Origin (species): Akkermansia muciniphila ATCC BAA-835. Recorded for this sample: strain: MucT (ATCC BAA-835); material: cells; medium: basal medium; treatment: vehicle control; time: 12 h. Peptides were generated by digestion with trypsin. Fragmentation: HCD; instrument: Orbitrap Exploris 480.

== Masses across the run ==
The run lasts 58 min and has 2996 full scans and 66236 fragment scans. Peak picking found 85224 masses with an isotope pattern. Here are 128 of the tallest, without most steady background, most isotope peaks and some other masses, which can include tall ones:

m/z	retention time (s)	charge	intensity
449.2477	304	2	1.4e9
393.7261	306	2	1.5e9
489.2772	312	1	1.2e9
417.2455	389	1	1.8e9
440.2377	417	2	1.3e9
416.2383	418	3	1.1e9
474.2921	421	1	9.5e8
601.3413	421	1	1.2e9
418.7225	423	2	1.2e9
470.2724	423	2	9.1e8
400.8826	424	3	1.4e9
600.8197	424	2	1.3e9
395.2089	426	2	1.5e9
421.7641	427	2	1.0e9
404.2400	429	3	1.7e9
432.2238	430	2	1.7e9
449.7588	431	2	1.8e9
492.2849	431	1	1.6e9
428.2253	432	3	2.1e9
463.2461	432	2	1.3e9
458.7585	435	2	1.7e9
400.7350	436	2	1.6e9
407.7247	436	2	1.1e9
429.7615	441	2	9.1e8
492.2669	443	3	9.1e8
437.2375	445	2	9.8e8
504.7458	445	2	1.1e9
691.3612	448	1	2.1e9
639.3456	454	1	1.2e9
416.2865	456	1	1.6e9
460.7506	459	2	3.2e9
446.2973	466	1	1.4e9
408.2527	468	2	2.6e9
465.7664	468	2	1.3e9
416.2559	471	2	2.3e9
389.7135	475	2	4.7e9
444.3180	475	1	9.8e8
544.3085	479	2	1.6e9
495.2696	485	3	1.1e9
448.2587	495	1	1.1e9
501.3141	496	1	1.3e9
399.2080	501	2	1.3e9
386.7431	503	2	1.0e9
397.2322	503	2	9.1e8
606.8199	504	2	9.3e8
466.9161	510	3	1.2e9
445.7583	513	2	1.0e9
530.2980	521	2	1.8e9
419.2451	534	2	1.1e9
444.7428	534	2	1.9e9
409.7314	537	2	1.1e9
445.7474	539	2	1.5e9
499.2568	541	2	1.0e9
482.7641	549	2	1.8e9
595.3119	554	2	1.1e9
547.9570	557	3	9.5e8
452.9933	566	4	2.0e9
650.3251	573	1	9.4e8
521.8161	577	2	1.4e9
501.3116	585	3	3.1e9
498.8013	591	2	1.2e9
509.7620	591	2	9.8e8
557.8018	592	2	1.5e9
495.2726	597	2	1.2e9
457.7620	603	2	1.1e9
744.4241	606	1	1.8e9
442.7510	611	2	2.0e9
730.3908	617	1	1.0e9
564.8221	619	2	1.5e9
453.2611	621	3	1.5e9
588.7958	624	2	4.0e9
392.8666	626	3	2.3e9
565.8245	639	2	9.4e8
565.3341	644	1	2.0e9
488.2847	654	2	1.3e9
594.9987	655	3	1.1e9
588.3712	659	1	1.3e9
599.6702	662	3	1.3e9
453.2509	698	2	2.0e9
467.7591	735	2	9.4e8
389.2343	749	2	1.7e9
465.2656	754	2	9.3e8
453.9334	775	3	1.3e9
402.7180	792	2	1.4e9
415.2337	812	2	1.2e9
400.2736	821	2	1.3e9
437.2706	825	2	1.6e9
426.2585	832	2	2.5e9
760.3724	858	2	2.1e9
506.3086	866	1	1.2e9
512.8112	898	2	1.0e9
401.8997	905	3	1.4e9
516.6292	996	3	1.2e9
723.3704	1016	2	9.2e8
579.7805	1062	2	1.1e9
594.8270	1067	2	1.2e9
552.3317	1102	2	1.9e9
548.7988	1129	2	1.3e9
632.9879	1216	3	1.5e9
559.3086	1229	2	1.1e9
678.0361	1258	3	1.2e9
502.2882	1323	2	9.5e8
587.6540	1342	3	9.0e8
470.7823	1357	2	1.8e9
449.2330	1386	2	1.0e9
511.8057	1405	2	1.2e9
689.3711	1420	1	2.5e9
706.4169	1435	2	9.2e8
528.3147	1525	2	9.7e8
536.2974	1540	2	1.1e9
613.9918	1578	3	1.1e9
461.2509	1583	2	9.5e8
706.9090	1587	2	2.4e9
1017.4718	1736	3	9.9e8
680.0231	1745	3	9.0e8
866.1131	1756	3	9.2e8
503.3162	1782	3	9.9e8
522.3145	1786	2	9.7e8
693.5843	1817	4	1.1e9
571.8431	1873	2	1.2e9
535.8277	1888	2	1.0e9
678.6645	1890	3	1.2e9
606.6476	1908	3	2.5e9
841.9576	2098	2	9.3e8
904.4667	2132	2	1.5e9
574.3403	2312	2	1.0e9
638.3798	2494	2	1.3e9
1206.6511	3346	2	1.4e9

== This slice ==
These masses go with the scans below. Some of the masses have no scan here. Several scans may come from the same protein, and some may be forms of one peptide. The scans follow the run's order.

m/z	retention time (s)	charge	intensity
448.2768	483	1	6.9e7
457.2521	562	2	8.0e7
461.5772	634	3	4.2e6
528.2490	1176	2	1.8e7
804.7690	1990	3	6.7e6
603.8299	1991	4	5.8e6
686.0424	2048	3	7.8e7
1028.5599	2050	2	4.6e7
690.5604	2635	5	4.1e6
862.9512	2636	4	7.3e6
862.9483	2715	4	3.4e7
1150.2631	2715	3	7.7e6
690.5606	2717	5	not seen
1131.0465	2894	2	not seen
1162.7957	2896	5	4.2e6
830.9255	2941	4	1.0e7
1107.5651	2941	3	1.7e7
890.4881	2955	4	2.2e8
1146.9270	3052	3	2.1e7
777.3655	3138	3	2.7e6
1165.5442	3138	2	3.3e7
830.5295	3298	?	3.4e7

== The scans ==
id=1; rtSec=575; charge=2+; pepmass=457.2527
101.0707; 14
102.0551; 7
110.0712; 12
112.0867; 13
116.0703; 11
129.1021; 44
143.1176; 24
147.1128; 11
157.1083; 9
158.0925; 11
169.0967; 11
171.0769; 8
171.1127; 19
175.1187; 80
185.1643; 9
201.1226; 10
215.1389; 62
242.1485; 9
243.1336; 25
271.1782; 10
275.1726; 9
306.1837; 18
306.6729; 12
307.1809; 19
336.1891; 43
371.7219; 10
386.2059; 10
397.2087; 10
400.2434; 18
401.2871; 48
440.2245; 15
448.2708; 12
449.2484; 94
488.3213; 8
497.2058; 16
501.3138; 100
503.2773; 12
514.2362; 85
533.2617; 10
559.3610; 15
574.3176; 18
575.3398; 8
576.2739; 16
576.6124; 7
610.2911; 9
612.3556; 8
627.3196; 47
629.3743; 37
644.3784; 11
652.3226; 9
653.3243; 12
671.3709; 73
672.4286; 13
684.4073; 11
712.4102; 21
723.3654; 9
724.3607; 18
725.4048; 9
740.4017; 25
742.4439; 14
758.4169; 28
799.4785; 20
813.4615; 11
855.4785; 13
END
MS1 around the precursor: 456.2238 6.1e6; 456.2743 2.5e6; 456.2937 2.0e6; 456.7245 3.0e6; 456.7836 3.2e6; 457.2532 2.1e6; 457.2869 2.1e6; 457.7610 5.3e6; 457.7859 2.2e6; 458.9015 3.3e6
Possible identities: {"IEPAVEQK": 0.99}
Peak assignments: 101.0707 imm(Q) | 102.0551 imm(E) | 129.1021 y1-H2O | 147.1128 y1 | 215.1389 a2 | 243.1336 b2 | 275.1726 y2 | 336.1891 y6^2+ | 386.2059 y3-H2O | 503.2773 y4 | 574.3176 y5 | 671.3709 y6

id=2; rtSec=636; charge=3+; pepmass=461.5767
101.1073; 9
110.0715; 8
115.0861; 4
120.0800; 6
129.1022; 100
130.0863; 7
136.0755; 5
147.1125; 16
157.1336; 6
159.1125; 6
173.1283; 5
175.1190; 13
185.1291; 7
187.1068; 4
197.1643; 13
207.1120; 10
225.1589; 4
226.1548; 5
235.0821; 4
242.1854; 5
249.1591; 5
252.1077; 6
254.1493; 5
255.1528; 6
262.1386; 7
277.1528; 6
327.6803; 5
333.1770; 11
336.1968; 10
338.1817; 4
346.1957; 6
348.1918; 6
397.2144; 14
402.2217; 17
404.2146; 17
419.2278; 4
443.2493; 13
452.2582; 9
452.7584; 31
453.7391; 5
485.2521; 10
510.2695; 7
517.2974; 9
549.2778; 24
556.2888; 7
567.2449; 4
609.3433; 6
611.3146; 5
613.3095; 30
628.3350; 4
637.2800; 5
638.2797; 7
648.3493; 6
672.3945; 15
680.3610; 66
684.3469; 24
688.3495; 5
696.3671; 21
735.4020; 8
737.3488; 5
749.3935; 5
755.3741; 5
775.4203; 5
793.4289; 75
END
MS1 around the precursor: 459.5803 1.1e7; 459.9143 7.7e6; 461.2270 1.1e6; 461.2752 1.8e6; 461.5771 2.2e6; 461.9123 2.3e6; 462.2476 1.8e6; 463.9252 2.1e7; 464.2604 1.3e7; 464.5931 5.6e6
Possible identities: {"AKKDNAAAGAFYR": 0.90}
Peak assignments: 101.1073 imm(K) | 120.0800 imm(F) | 136.0755 imm(Y) | 175.1190 y1 | 338.1817 y2 | 485.2521 y3 | 556.2888 y4 | 611.3146 b6-NH3 | 613.3095 y5 | 628.3350 b6 | 684.3469 y6

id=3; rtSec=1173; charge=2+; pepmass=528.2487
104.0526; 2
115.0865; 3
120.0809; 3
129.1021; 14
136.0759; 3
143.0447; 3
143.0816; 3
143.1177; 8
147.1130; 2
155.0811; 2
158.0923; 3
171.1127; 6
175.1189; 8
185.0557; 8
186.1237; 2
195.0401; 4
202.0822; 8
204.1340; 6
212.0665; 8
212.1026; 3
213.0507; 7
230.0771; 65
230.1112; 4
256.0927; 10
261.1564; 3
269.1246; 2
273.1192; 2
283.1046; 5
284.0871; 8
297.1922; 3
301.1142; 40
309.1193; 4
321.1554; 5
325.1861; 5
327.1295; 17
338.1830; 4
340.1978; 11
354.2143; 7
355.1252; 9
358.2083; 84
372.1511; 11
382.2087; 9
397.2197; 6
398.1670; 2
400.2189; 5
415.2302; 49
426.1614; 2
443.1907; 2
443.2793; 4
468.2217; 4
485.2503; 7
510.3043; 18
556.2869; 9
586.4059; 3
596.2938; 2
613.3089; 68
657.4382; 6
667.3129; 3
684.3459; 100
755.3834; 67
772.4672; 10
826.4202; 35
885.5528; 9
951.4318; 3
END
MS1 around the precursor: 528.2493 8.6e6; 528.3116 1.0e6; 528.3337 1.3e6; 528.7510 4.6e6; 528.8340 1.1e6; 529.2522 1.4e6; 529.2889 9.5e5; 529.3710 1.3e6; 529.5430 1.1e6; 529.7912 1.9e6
Against scan 2, this peptide measures about 327.23 Da lighter. Recurring here: scan 2's y1, y2, y3, y4, y5 and y6. Moved by the same mass: scan 2's b6 to 301.1142 (b3 here).
Possible identities: {"DNAAAGAFYR": 0.99}
Peak assignments: 115.0865 int AA-CO | 120.0809 imm(F) | 136.0759 imm(Y) | 143.0816 int AA | 158.0923 y1-NH3 | 175.1189 y1 | 202.0822 a2 | 212.0665 b2-H2O | 213.0507 b2-NH3 | 230.0771 b2 | 273.1192 a3 | 283.1046 b3-H2O | 284.0871 b3-NH3 | 301.1142 b3 | 321.1554 y2-NH3 | 338.1830 y2 | 355.1252 b4-NH3 | 372.1511 b4 | 426.1614 b5-NH3 | 443.1907 b5 | 468.2217 y3-NH3 | 485.2503 y3 | 556.2869 y4 | 613.3089 y5 | 667.3129 y6-NH3 | 684.3459 y6 | 755.3834 y7 | 826.4202 y8
Further peaks fit a co-eluting peptide: AVLDAALVRK, charge 2, m/z 528.33; its peaks: 147.1130 y1 | 171.1127 b2 | 586.4059 y5 | 657.4382 y6 | 772.4672 y7 | 885.5528 y8

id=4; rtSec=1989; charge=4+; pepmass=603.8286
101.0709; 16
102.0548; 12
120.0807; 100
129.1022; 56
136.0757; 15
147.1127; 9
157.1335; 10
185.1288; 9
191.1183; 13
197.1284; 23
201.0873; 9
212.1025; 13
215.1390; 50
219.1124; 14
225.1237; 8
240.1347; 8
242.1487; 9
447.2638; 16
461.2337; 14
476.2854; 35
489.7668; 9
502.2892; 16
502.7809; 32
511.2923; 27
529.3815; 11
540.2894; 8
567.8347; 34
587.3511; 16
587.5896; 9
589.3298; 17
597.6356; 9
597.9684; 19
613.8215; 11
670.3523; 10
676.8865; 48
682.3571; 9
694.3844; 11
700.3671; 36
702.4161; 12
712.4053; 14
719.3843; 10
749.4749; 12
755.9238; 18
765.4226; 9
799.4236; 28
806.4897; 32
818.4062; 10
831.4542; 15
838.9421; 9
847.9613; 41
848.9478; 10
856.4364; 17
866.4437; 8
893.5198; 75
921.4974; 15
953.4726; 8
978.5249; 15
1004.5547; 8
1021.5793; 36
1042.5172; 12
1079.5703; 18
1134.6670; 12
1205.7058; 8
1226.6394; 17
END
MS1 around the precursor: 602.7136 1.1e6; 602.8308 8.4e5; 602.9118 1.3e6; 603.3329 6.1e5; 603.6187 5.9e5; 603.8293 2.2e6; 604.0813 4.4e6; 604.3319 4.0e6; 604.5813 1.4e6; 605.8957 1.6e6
Possible identities: {"ELAEKFPSSAFALQSGGYLLRK": 0.99}
Peak assignments: 101.0709 imm(Q) | 102.0548 a1 | 120.0807 imm(F) | 129.1022 y1-H2O | 136.0757 imm(Y) | 147.1127 y1 | 157.1335 int LA-CO | 185.1288 int LA | 191.1183 int AF-CO | 201.0873 int AE | 215.1390 a2 | 219.1124 int AF | 225.1237 b2-H2O | 242.1487 int LQ | 447.2638 y8^2+ | 502.2892 y9-H2O^2+ | 502.7809 y9-NH3^2+ | 511.2923 y9^2+ | 529.3815 y4 | 567.8347 y10^2+ | 676.8865 y12^2+ | 712.4053 y13^2+ | 755.9238 y14^2+ | 806.4897 y7 | 847.9613 y16^2+ | 893.5198 y8 | 921.4974 y17^2+ | 1004.5547 y9-NH3 | 1021.5793 y9 | 1042.5172 b10-H2O | 1134.6670 y10 | 1205.7058 y11

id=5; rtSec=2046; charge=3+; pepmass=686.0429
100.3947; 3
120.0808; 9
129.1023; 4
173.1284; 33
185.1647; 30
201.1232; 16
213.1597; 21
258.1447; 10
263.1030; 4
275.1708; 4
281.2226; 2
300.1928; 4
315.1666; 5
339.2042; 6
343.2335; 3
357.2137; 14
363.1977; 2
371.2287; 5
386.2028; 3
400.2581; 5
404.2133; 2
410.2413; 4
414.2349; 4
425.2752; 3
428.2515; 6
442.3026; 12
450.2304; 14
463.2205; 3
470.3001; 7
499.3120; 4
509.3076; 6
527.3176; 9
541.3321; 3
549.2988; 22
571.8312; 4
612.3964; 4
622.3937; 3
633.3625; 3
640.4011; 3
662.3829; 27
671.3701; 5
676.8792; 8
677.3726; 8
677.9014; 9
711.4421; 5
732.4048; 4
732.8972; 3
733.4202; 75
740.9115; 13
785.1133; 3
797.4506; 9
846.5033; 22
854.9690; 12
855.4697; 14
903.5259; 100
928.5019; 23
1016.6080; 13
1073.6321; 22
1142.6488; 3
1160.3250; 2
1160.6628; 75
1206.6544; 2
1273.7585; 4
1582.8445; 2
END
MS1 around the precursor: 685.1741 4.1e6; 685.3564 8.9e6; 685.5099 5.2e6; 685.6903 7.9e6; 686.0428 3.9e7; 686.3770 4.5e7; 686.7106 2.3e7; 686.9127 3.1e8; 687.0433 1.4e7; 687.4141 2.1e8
Possible identities: {"SLFDIQSPVRIEPAVEQK": 0.99}
Peak assignments: 120.0808 imm(F) | 129.1023 y1-H2O | 173.1284 a2 | 201.1232 b2 | 258.1447 y2-NH3 | 275.1708 y2 | 386.2028 y3-H2O | 404.2133 y3 | 463.2205 b4 | 633.3625 y11^2+ | 671.3701 y6 | 676.8792 y12^2+ | 732.8972 b13-H2O^2+ | 740.9115 y13^2+ | 797.4506 y14^2+ | 854.9690 y15^2+ | 855.4697 y15^2+ isotope | 928.5019 y16^2+
Further peaks fit a co-eluting peptide: VLSGLGIAIVSTSR, charge 2, m/z 686.91; its peaks: 213.1597 b2 | 300.1928 b3 | 357.2137 b4 | 363.1977 y3 | 450.2304 y4 | 470.3001 b5 | 527.3176 b6 | 549.2988 y5 | 640.4011 b7 | 662.3829 y6 | 711.4421 b8 | 733.4202 y7 | 846.5033 y8 | 903.5259 y9 | 1016.6080 y10 | 1073.6321 y11 | 1160.6628 y12

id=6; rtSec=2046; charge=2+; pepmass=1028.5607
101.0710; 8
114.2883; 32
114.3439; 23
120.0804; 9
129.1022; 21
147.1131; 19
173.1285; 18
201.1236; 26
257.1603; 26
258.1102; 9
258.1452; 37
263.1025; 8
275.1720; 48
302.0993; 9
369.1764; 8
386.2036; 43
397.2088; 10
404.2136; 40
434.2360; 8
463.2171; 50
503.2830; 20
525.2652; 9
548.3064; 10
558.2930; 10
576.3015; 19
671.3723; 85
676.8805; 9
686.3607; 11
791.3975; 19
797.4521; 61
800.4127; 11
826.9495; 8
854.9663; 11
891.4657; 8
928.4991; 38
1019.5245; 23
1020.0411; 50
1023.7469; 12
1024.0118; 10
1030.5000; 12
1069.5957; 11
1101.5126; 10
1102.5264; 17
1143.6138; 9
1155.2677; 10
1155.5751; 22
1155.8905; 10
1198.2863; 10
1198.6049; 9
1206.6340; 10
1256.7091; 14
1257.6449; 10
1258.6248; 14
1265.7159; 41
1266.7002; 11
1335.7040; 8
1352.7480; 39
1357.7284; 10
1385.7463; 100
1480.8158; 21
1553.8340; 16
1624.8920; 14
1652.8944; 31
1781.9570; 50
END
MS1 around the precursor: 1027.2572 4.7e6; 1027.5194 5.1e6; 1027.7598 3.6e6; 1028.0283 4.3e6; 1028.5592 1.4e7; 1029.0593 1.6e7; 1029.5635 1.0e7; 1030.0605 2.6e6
Same neutral mass as scan 5, in a different charge state and at about the same time. Shared peaks include scan 5's b4, y2, y3, y6, y12^2+, y14^2+, y15^2+ and y16^2+.
Possible identities: {"SLFDIQSPVRIEPAVEQK": 0.99}
Peak assignments: 101.0710 imm(Q) | 120.0804 imm(F) | 129.1022 y1-H2O | 147.1131 y1 | 173.1285 a2 | 201.1236 b2 | 257.1603 y2-H2O | 258.1102 int EQ | 258.1452 y2-NH3 | 263.1025 int FD | 275.1720 y2 | 386.2036 y3-H2O | 397.2088 int EPAV | 404.2136 y3 | 463.2171 b4 | 503.2830 y4 | 525.2652 int PAVEQ | 548.3064 a5 | 558.2930 b5-H2O | 576.3015 b5 | 671.3723 y6 | 676.8805 y12^2+ | 686.3607 b6-H2O | 791.3975 b7 | 797.4521 y14^2+ | 800.4127 y7 | 826.9495 b15^2+ | 854.9663 y15^2+ | 891.4657 b16^2+ | 928.4991 y16^2+ | 1020.0411 precursor-NH3^2+ | 1069.5957 y9 | 1143.6138 b10 | 1256.7091 b11 | 1265.7159 y11 | 1352.7480 y12 | 1385.7463 b12 | 1480.8158 y13 | 1553.8340 b14 | 1652.8944 b15 | 1781.9570 b16

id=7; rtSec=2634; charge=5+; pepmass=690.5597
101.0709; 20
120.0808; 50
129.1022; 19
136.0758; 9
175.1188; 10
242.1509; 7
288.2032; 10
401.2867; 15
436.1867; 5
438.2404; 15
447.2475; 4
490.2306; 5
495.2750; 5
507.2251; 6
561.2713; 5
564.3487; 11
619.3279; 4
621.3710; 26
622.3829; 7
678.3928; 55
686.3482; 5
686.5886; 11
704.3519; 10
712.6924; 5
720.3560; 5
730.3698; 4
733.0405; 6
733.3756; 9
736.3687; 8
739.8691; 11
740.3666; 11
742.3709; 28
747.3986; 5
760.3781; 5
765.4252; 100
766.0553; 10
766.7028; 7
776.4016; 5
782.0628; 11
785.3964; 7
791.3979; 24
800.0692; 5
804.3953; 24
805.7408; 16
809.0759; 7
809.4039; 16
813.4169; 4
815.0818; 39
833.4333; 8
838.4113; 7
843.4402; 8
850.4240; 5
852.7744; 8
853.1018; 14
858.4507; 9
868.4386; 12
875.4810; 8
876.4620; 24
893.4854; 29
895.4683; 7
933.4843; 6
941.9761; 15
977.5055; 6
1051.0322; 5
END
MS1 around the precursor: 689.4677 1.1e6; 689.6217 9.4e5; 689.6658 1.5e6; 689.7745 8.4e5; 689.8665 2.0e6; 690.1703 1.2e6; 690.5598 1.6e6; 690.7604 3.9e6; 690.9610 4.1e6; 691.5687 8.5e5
Possible identities: {"KDNAAAGAFYRELAEKFPSSAFALQSGGYLLR": 0.99}
Peak assignments: 101.0709 imm(Q) | 120.0808 imm(F) | 136.0758 imm(Y) | 175.1188 y1 | 242.1509 int LQ | 288.2032 y2 | 401.2867 y3 | 438.2404 y8-H2O^2+ | 447.2475 y8^2+ | 490.2306 int PSSAF | 495.2750 y9-NH3^2+ | 564.3487 y4 | 621.3710 y5 | 678.3928 y6 | 704.3519 b13^2+ | 739.8691 b14^2+ | 740.3666 b14^2+ isotope | 742.3709 b21^3+ | 765.4252 y7 | 791.3979 b22^3+ | 804.3953 b15^2+ | 815.0818 b23^3+ | 852.7744 b24^3+ | 853.1018 b24^3+ isotope | 868.4386 b16^2+ | 875.4810 y8-H2O | 876.4620 y8-NH3 | 893.4854 y8 | 941.9761 b17^2+ | 977.5055 y18-NH3^2+

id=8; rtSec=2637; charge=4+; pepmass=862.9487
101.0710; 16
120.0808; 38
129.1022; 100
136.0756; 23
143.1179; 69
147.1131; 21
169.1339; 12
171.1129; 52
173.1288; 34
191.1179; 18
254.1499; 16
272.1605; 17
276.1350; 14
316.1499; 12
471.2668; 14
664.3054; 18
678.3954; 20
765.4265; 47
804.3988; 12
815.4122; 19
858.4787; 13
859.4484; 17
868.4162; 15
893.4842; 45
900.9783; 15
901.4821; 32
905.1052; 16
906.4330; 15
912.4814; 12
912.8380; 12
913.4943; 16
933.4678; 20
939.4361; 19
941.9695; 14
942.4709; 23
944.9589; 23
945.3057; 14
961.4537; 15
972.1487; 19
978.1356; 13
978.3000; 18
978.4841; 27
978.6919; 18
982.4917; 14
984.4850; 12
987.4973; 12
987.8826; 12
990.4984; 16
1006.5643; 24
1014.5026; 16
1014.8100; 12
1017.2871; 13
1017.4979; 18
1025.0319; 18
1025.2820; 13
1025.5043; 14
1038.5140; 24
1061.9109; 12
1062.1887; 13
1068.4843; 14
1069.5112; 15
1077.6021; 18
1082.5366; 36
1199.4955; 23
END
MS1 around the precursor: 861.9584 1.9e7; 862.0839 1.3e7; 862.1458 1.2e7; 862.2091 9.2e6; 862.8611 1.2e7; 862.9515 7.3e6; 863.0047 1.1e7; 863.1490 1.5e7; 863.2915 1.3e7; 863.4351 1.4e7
The same neutral mass as scan 7, at another charge and at about the same time. Recurring here: scan 7's b15^2+, b17^2+, y6, y7 and y8.
Possible identities: {"KDNAAAGAFYRELAEKFPSSAFALQSGGYLLR": 0.90}
Peak assignments: 101.0710 imm(Q) | 120.0808 imm(F) | 136.0756 imm(Y) | 276.1350 int GAF | 678.3954 y6 | 765.4265 y7 | 804.3988 b15^2+ | 859.4484 b16-H2O^2+ | 893.4842 y8 | 912.4814 y17-H2O^2+ | 933.4678 b17-NH3^2+ | 941.9695 b17^2+ | 942.4709 b17^2+ isotope | 990.4984 b18^2+ | 1006.5643 y9 | 1025.5043 b19-NH3^2+ | 1077.6021 y10

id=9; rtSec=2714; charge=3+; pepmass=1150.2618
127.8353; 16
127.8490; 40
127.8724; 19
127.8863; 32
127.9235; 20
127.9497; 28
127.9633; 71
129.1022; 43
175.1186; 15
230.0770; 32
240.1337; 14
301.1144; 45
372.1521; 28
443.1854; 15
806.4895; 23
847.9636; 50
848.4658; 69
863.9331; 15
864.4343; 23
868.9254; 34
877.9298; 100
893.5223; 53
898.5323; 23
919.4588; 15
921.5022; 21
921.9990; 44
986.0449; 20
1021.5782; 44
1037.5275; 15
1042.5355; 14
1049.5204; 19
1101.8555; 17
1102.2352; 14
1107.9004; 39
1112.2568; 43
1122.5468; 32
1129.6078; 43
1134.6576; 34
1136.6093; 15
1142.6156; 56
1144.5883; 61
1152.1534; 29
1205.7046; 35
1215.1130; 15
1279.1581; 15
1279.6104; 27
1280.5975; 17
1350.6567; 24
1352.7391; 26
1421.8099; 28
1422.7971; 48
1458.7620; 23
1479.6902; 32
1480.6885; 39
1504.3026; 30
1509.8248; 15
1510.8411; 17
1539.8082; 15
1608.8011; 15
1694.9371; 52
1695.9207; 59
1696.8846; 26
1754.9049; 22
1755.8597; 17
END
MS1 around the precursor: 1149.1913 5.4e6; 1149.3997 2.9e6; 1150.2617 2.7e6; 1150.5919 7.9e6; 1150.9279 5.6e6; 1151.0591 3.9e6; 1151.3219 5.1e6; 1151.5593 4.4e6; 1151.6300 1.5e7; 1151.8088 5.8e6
Relative to scan 4, the neutral mass is about 1036.48 Da heavier. Shared peaks include that scan's y7, y8, y9, y10, y11, y16^2+ and y17^2+.
Possible identities: {"DNAAAGAFYRELAEKFPSSAFALQSGGYLLRK": 0.90}
Peak assignments: 129.1022 y1-H2O | 230.0770 b2 | 301.1144 b3 | 372.1521 b4 | 443.1854 b5 | 806.4895 y7 | 847.9636 y16^2+ | 848.4658 y16^2+ isotope | 868.9254 b16-H2O^2+ | 877.9298 b16^2+ | 893.5223 y8 | 921.5022 y17^2+ | 921.9990 y17^2+ isotope | 1021.5782 y9 | 1122.5468 b21^2+ | 1134.6576 y10 | 1144.5883 precursor-NH3^3+ | 1205.7046 y11 | 1279.6104 b12 | 1350.6567 b13 | 1479.6902 b14 | 1480.6885 b14 isotope | 1510.8411 y14 | 1694.9371 y16

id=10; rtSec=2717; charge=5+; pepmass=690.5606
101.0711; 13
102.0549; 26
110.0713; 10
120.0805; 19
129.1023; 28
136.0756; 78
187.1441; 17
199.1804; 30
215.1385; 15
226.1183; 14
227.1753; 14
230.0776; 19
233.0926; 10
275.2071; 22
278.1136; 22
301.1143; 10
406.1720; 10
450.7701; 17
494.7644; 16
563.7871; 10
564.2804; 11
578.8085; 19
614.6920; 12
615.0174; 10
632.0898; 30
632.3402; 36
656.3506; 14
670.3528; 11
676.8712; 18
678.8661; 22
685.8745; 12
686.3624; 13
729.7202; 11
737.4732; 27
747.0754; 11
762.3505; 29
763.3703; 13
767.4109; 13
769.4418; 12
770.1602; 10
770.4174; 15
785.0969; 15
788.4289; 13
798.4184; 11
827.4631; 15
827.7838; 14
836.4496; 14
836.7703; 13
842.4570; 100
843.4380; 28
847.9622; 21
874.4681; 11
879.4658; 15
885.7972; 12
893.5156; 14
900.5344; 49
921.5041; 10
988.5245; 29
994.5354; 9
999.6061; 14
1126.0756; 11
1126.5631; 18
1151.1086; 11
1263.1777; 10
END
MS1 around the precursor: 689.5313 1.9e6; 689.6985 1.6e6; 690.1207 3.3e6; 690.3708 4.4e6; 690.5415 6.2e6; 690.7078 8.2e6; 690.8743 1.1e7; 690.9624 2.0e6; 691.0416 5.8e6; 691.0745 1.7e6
Same neutral mass as scan 9, at another charge and at about the same time. Shared peaks include that scan's b2, b3, y8, y16^2+ and y17^2+.
Possible identities: {"DNAAAGAFYRELAEKFPSSAFALQSGGYLLRK": 0.60, "other": 0.40}
Peak assignments: 101.0711 imm(Q) | 102.0549 imm(E) | 120.0805 imm(F) | 129.1023 y1-H2O | 136.0756 imm(Y) | 230.0776 b2 | 301.1143 b3 | 847.9622 y16^2+ | 893.5156 y8 | 921.5041 y17^2+

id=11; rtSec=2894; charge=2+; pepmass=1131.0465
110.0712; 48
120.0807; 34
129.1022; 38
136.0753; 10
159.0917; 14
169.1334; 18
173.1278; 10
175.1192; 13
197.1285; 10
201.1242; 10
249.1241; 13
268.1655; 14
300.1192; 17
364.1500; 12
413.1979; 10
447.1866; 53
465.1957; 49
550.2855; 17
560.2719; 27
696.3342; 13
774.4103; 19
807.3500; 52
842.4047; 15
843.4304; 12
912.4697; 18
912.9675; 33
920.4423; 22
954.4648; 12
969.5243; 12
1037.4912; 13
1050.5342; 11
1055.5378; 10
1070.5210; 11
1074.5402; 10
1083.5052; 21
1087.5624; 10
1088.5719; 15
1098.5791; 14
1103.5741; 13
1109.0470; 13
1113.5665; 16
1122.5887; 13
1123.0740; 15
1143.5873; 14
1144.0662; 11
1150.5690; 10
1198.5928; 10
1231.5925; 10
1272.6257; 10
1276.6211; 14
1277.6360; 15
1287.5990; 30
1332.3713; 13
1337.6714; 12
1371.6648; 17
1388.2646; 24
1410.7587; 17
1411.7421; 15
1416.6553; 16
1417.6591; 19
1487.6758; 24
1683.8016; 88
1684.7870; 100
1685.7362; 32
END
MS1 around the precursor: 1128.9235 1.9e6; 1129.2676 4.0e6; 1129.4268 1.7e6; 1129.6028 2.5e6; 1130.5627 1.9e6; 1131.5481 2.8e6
Possible identities: {"FTDTIPVAEGFYLPMMSGER": 0.45, "FTDTLPVAEGFYLPMMSGER": 0.45}
Peak assignments for the leading candidate: 120.0807 imm(F) | 136.0753 imm(Y) | 175.1192 y1 | 249.1241 b2 | 268.1655 int PVA | 364.1500 b3 | 447.1866 b4-H2O | 465.1957 b4 | 560.2719 b5-H2O | 774.4103 b7 | 807.3500 y7 | 842.4047 y15^2+ | 920.4423 y8 | 1083.5052 y9 | 1287.5990 y11 | 1416.6553 y12 | 1417.6591 y12 isotope | 1487.6758 y13 | 1683.8016 y15

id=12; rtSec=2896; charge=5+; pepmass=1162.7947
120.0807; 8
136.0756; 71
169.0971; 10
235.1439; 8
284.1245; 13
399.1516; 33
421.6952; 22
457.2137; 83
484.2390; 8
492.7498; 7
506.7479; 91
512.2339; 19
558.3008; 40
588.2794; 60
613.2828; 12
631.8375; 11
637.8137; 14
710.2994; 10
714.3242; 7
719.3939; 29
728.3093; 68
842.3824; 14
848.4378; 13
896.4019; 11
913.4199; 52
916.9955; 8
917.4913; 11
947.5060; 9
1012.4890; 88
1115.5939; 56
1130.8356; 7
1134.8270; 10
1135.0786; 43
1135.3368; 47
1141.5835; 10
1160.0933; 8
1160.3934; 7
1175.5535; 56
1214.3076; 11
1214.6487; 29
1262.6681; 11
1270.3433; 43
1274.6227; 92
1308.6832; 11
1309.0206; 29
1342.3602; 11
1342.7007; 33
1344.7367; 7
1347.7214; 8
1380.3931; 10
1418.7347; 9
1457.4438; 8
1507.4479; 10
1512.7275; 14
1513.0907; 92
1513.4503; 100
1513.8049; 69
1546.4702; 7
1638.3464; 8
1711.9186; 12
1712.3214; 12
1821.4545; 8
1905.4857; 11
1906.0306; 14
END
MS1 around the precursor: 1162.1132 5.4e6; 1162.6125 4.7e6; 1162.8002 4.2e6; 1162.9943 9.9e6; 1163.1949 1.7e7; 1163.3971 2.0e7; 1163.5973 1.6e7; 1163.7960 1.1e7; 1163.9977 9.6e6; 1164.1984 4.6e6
Possible identities: not identified

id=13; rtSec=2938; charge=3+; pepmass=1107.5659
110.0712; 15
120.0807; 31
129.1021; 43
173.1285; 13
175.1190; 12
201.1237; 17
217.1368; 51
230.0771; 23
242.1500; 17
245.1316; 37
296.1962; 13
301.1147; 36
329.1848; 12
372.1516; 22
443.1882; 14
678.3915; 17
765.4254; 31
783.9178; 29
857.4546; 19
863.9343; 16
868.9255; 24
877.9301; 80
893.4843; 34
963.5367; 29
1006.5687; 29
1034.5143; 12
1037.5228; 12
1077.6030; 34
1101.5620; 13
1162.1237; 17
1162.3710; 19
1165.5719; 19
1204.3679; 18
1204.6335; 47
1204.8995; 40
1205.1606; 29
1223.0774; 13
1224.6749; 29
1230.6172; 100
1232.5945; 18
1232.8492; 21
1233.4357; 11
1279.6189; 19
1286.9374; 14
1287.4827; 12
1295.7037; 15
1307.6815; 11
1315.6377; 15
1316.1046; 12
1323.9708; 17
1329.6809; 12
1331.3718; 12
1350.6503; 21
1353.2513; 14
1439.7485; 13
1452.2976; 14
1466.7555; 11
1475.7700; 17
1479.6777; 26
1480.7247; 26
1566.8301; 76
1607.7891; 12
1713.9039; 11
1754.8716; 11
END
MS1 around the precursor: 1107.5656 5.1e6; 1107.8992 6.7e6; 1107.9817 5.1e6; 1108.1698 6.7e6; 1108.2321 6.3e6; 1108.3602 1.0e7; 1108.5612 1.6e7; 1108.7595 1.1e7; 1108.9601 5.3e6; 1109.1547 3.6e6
Relative to scan 7, the neutral mass is about 128.09 Da lighter. Recurring here: that scan's y1, y6, y7 and y8. Moved by the same mass, divided by the ion's charge: that scan's b17^2+ to 877.9301 (b16^2+ here).
Possible identities: {"DNAAAGAFYRELAEKFPSSAFALQSGGYLLR": 0.99}
Peak assignments: 120.0807 imm(F) | 175.1190 y1 | 230.0771 b2 | 242.1500 int LQ | 301.1147 b3 | 329.1848 int AEK | 372.1516 b4 | 443.1882 b5 | 678.3915 y6 | 765.4254 y7 | 783.9178 y15^2+ | 857.4546 y16^2+ | 868.9255 b16-H2O^2+ | 877.9301 b16^2+ | 893.4843 y8 | 1006.5687 y9 | 1077.6030 y10 | 1101.5620 precursor-H2O^3+ | 1224.6749 y11 | 1279.6189 b12 | 1295.7037 y12 | 1350.6503 b13 | 1439.7485 y26^2+ | 1466.7555 y27-NH3^2+ | 1479.6777 b14 | 1566.8301 y15 | 1607.7891 b15 | 1713.9039 y16

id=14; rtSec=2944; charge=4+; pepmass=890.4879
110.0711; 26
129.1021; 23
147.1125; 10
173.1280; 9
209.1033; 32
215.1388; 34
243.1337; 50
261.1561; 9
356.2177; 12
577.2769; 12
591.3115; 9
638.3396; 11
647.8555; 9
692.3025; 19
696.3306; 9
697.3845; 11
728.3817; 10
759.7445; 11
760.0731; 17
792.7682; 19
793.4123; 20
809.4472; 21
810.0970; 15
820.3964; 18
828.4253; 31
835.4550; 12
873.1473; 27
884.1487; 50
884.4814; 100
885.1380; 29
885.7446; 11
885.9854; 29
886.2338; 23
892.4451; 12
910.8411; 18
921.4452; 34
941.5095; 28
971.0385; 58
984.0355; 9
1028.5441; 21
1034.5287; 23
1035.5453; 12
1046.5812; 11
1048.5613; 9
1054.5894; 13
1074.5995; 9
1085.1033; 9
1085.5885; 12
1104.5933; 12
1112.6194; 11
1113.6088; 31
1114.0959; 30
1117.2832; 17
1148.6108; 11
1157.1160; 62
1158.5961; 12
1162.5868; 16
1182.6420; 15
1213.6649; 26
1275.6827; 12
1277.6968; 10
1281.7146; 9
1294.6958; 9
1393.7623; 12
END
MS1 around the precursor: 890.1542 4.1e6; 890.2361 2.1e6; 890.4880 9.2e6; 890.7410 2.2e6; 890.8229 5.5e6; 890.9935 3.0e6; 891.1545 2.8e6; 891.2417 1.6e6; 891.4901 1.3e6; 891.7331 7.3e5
Possible identities: unidentified
Seems to contain ions of: ELLSGLDPERALVLQLTKDMANGGK, charge 3, m/z 890.15; its peaks: 147.1125 y1 | 243.1337 b2 | 261.1561 y3 | 356.2177 b3 | 577.2769 y6 | 692.3025 y7 | 728.3817 b7 | 820.3964 y8 | 921.4452 y9 | 1034.5287 y10 | 1162.5868 y11 | 1294.6958 b12 | 1393.7623 b13

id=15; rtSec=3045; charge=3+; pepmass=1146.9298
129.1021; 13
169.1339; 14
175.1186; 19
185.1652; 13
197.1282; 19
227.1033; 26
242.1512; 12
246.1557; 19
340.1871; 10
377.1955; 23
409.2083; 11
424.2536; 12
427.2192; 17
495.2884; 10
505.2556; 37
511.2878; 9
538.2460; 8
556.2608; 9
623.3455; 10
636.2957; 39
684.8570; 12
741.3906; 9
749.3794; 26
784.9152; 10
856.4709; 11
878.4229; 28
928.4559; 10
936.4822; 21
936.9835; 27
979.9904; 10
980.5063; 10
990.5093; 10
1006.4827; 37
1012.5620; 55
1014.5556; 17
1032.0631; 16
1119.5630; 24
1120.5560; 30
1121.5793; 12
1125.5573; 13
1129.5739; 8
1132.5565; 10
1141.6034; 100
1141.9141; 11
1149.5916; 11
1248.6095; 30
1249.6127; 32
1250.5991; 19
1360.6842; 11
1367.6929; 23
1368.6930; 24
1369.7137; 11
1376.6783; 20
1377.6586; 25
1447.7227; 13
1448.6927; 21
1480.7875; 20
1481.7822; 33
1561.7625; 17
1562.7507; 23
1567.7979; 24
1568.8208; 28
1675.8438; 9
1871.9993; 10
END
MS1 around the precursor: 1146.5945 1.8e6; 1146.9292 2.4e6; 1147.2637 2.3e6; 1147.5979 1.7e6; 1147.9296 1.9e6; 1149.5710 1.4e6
Possible identities: unassigned

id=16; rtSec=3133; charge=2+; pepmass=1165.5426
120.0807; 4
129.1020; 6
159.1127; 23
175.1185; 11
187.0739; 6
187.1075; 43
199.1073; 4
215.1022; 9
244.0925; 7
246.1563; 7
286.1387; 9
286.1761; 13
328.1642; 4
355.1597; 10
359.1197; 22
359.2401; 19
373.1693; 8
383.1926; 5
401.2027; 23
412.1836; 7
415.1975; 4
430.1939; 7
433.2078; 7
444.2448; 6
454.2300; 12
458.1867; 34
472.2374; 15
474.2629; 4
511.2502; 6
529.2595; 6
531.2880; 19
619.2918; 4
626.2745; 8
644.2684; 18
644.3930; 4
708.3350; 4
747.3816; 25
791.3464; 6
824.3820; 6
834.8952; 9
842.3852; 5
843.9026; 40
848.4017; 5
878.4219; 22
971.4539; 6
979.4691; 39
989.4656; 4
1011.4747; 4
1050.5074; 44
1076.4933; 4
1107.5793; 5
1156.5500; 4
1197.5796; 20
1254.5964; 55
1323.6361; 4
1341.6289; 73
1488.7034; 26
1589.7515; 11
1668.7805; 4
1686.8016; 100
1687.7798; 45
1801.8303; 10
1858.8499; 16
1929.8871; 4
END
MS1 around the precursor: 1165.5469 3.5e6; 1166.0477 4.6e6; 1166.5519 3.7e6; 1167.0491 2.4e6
Possible identities: {"SVVDAGDPTFSGFATMCLGDIAR": 0.99}
Peak assignments: 120.0807 imm(F) | 159.1127 a2 | 175.1185 y1 | 187.1075 b2 | 199.1073 int PT | 215.1022 int VD | 244.0925 int DAG | 246.1563 y2 | 286.1387 int VDA | 286.1761 b3 | 359.1197 int DAGD | 359.2401 y3 | 383.1926 b4-H2O | 401.2027 b4 | 433.2078 int PTFS | 444.2448 a5 | 454.2300 b5-H2O | 472.2374 b5 | 474.2629 y4 | 511.2502 b6-H2O | 529.2595 b6 | 531.2880 y5 | 619.2918 y12-NH3^2+ | 626.2745 b7-H2O | 747.3816 y7 | 824.3820 b9-H2O | 834.8952 y16-H2O^2+ | 842.3852 b9 | 843.9026 y16^2+ | 878.4219 y8 | 971.4539 b10-H2O | 979.4691 y9 | 989.4656 b10 | 1050.5074 y10 | 1076.4933 b11 | 1156.5500 precursor-H2O^2+ | 1197.5796 y11 | 1254.5964 y12 | 1341.6289 y13 | 1488.7034 y14 | 1589.7515 y15 | 1668.7805 y16-H2O | 1686.8016 y16 | 1801.8303 y17 | 1858.8499 y18 | 1929.8871 y19

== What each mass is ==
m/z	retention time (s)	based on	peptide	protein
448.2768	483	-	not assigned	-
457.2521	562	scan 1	IEPAVEQK	Ancillary SecYEG translocon subunit/Cell division coordinator CpoB TPR domain-containing protein (B2UQZ7)
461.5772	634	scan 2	AKKDNAAAGAFYR	Ancillary SecYEG translocon subunit/Cell division coordinator CpoB TPR domain-containing protein (B2UQZ7)
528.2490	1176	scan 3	DNAAAGAFYR	Ancillary SecYEG translocon subunit/Cell division coordinator CpoB TPR domain-containing protein (B2UQZ7)
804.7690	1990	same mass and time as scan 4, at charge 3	ELAEKFPSSAFALQSGGYLLRK	Ancillary SecYEG translocon subunit/Cell division coordinator CpoB TPR domain-containing protein (B2UQZ7)
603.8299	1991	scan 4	ELAEKFPSSAFALQSGGYLLRK	Ancillary SecYEG translocon subunit/Cell division coordinator CpoB TPR domain-containing protein (B2UQZ7)
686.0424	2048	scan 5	SLFDIQSPVRIEPAVEQK	Ancillary SecYEG translocon subunit/Cell division coordinator CpoB TPR domain-containing protein (B2UQZ7)
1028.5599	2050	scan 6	SLFDIQSPVRIEPAVEQK	Ancillary SecYEG translocon subunit/Cell division coordinator CpoB TPR domain-containing protein (B2UQZ7)
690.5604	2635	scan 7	KDNAAAGAFYRELAEKFPSSAFALQSGGYLLR	Ancillary SecYEG translocon subunit/Cell division coordinator CpoB TPR domain-containing protein (B2UQZ7)
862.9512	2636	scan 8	KDNAAAGAFYRELAEKFPSSAFALQSGGYLLR	Ancillary SecYEG translocon subunit/Cell division coordinator CpoB TPR domain-containing protein (B2UQZ7)
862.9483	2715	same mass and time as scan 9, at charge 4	DNAAAGAFYRELAEKFPSSAFALQSGGYLLRK	Ancillary SecYEG translocon subunit/Cell division coordinator CpoB TPR domain-containing protein (B2UQZ7)
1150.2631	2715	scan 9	DNAAAGAFYRELAEKFPSSAFALQSGGYLLRK	Ancillary SecYEG translocon subunit/Cell division coordinator CpoB TPR domain-containing protein (B2UQZ7)
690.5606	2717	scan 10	DNAAAGAFYRELAEKFPSSAFALQSGGYLLRK (uncertain)	Ancillary SecYEG translocon subunit/Cell division coordinator CpoB TPR domain-containing protein (B2UQZ7), if the peptide is right
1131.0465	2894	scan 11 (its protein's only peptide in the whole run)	FTDTIPVAEGFYLPMMSGER (I or L uncertain)	histidine kinase (B2UQC5) (rests on one peptide)
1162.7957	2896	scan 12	not assigned	-
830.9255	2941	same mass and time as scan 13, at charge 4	DNAAAGAFYRELAEKFPSSAFALQSGGYLLR	Ancillary SecYEG translocon subunit/Cell division coordinator CpoB TPR domain-containing protein (B2UQZ7)
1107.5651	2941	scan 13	DNAAAGAFYRELAEKFPSSAFALQSGGYLLR	Ancillary SecYEG translocon subunit/Cell division coordinator CpoB TPR domain-containing protein (B2UQZ7)
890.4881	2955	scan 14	not assigned	-
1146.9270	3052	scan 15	not assigned	-
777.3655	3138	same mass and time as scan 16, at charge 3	SVVDAGDPTFSGFATMCLGDIAR	Ancillary SecYEG translocon subunit/Cell division coordinator CpoB TPR domain-containing protein (B2UQZ7)
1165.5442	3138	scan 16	SVVDAGDPTFSGFATMCLGDIAR	Ancillary SecYEG translocon subunit/Cell division coordinator CpoB TPR domain-containing protein (B2UQZ7)
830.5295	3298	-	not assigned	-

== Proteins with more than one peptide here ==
- Scans 1, 2, 3, 4, 5, 6, 7, 8, 9, 13 and 16: 9 peptides of Ancillary SecYEG translocon subunit/Cell division coordinator CpoB TPR domain-containing protein (Amuc_1056, B2UQZ7). These scans cover residues 170-245 of its 245 residues. Scan 10 may belong here too.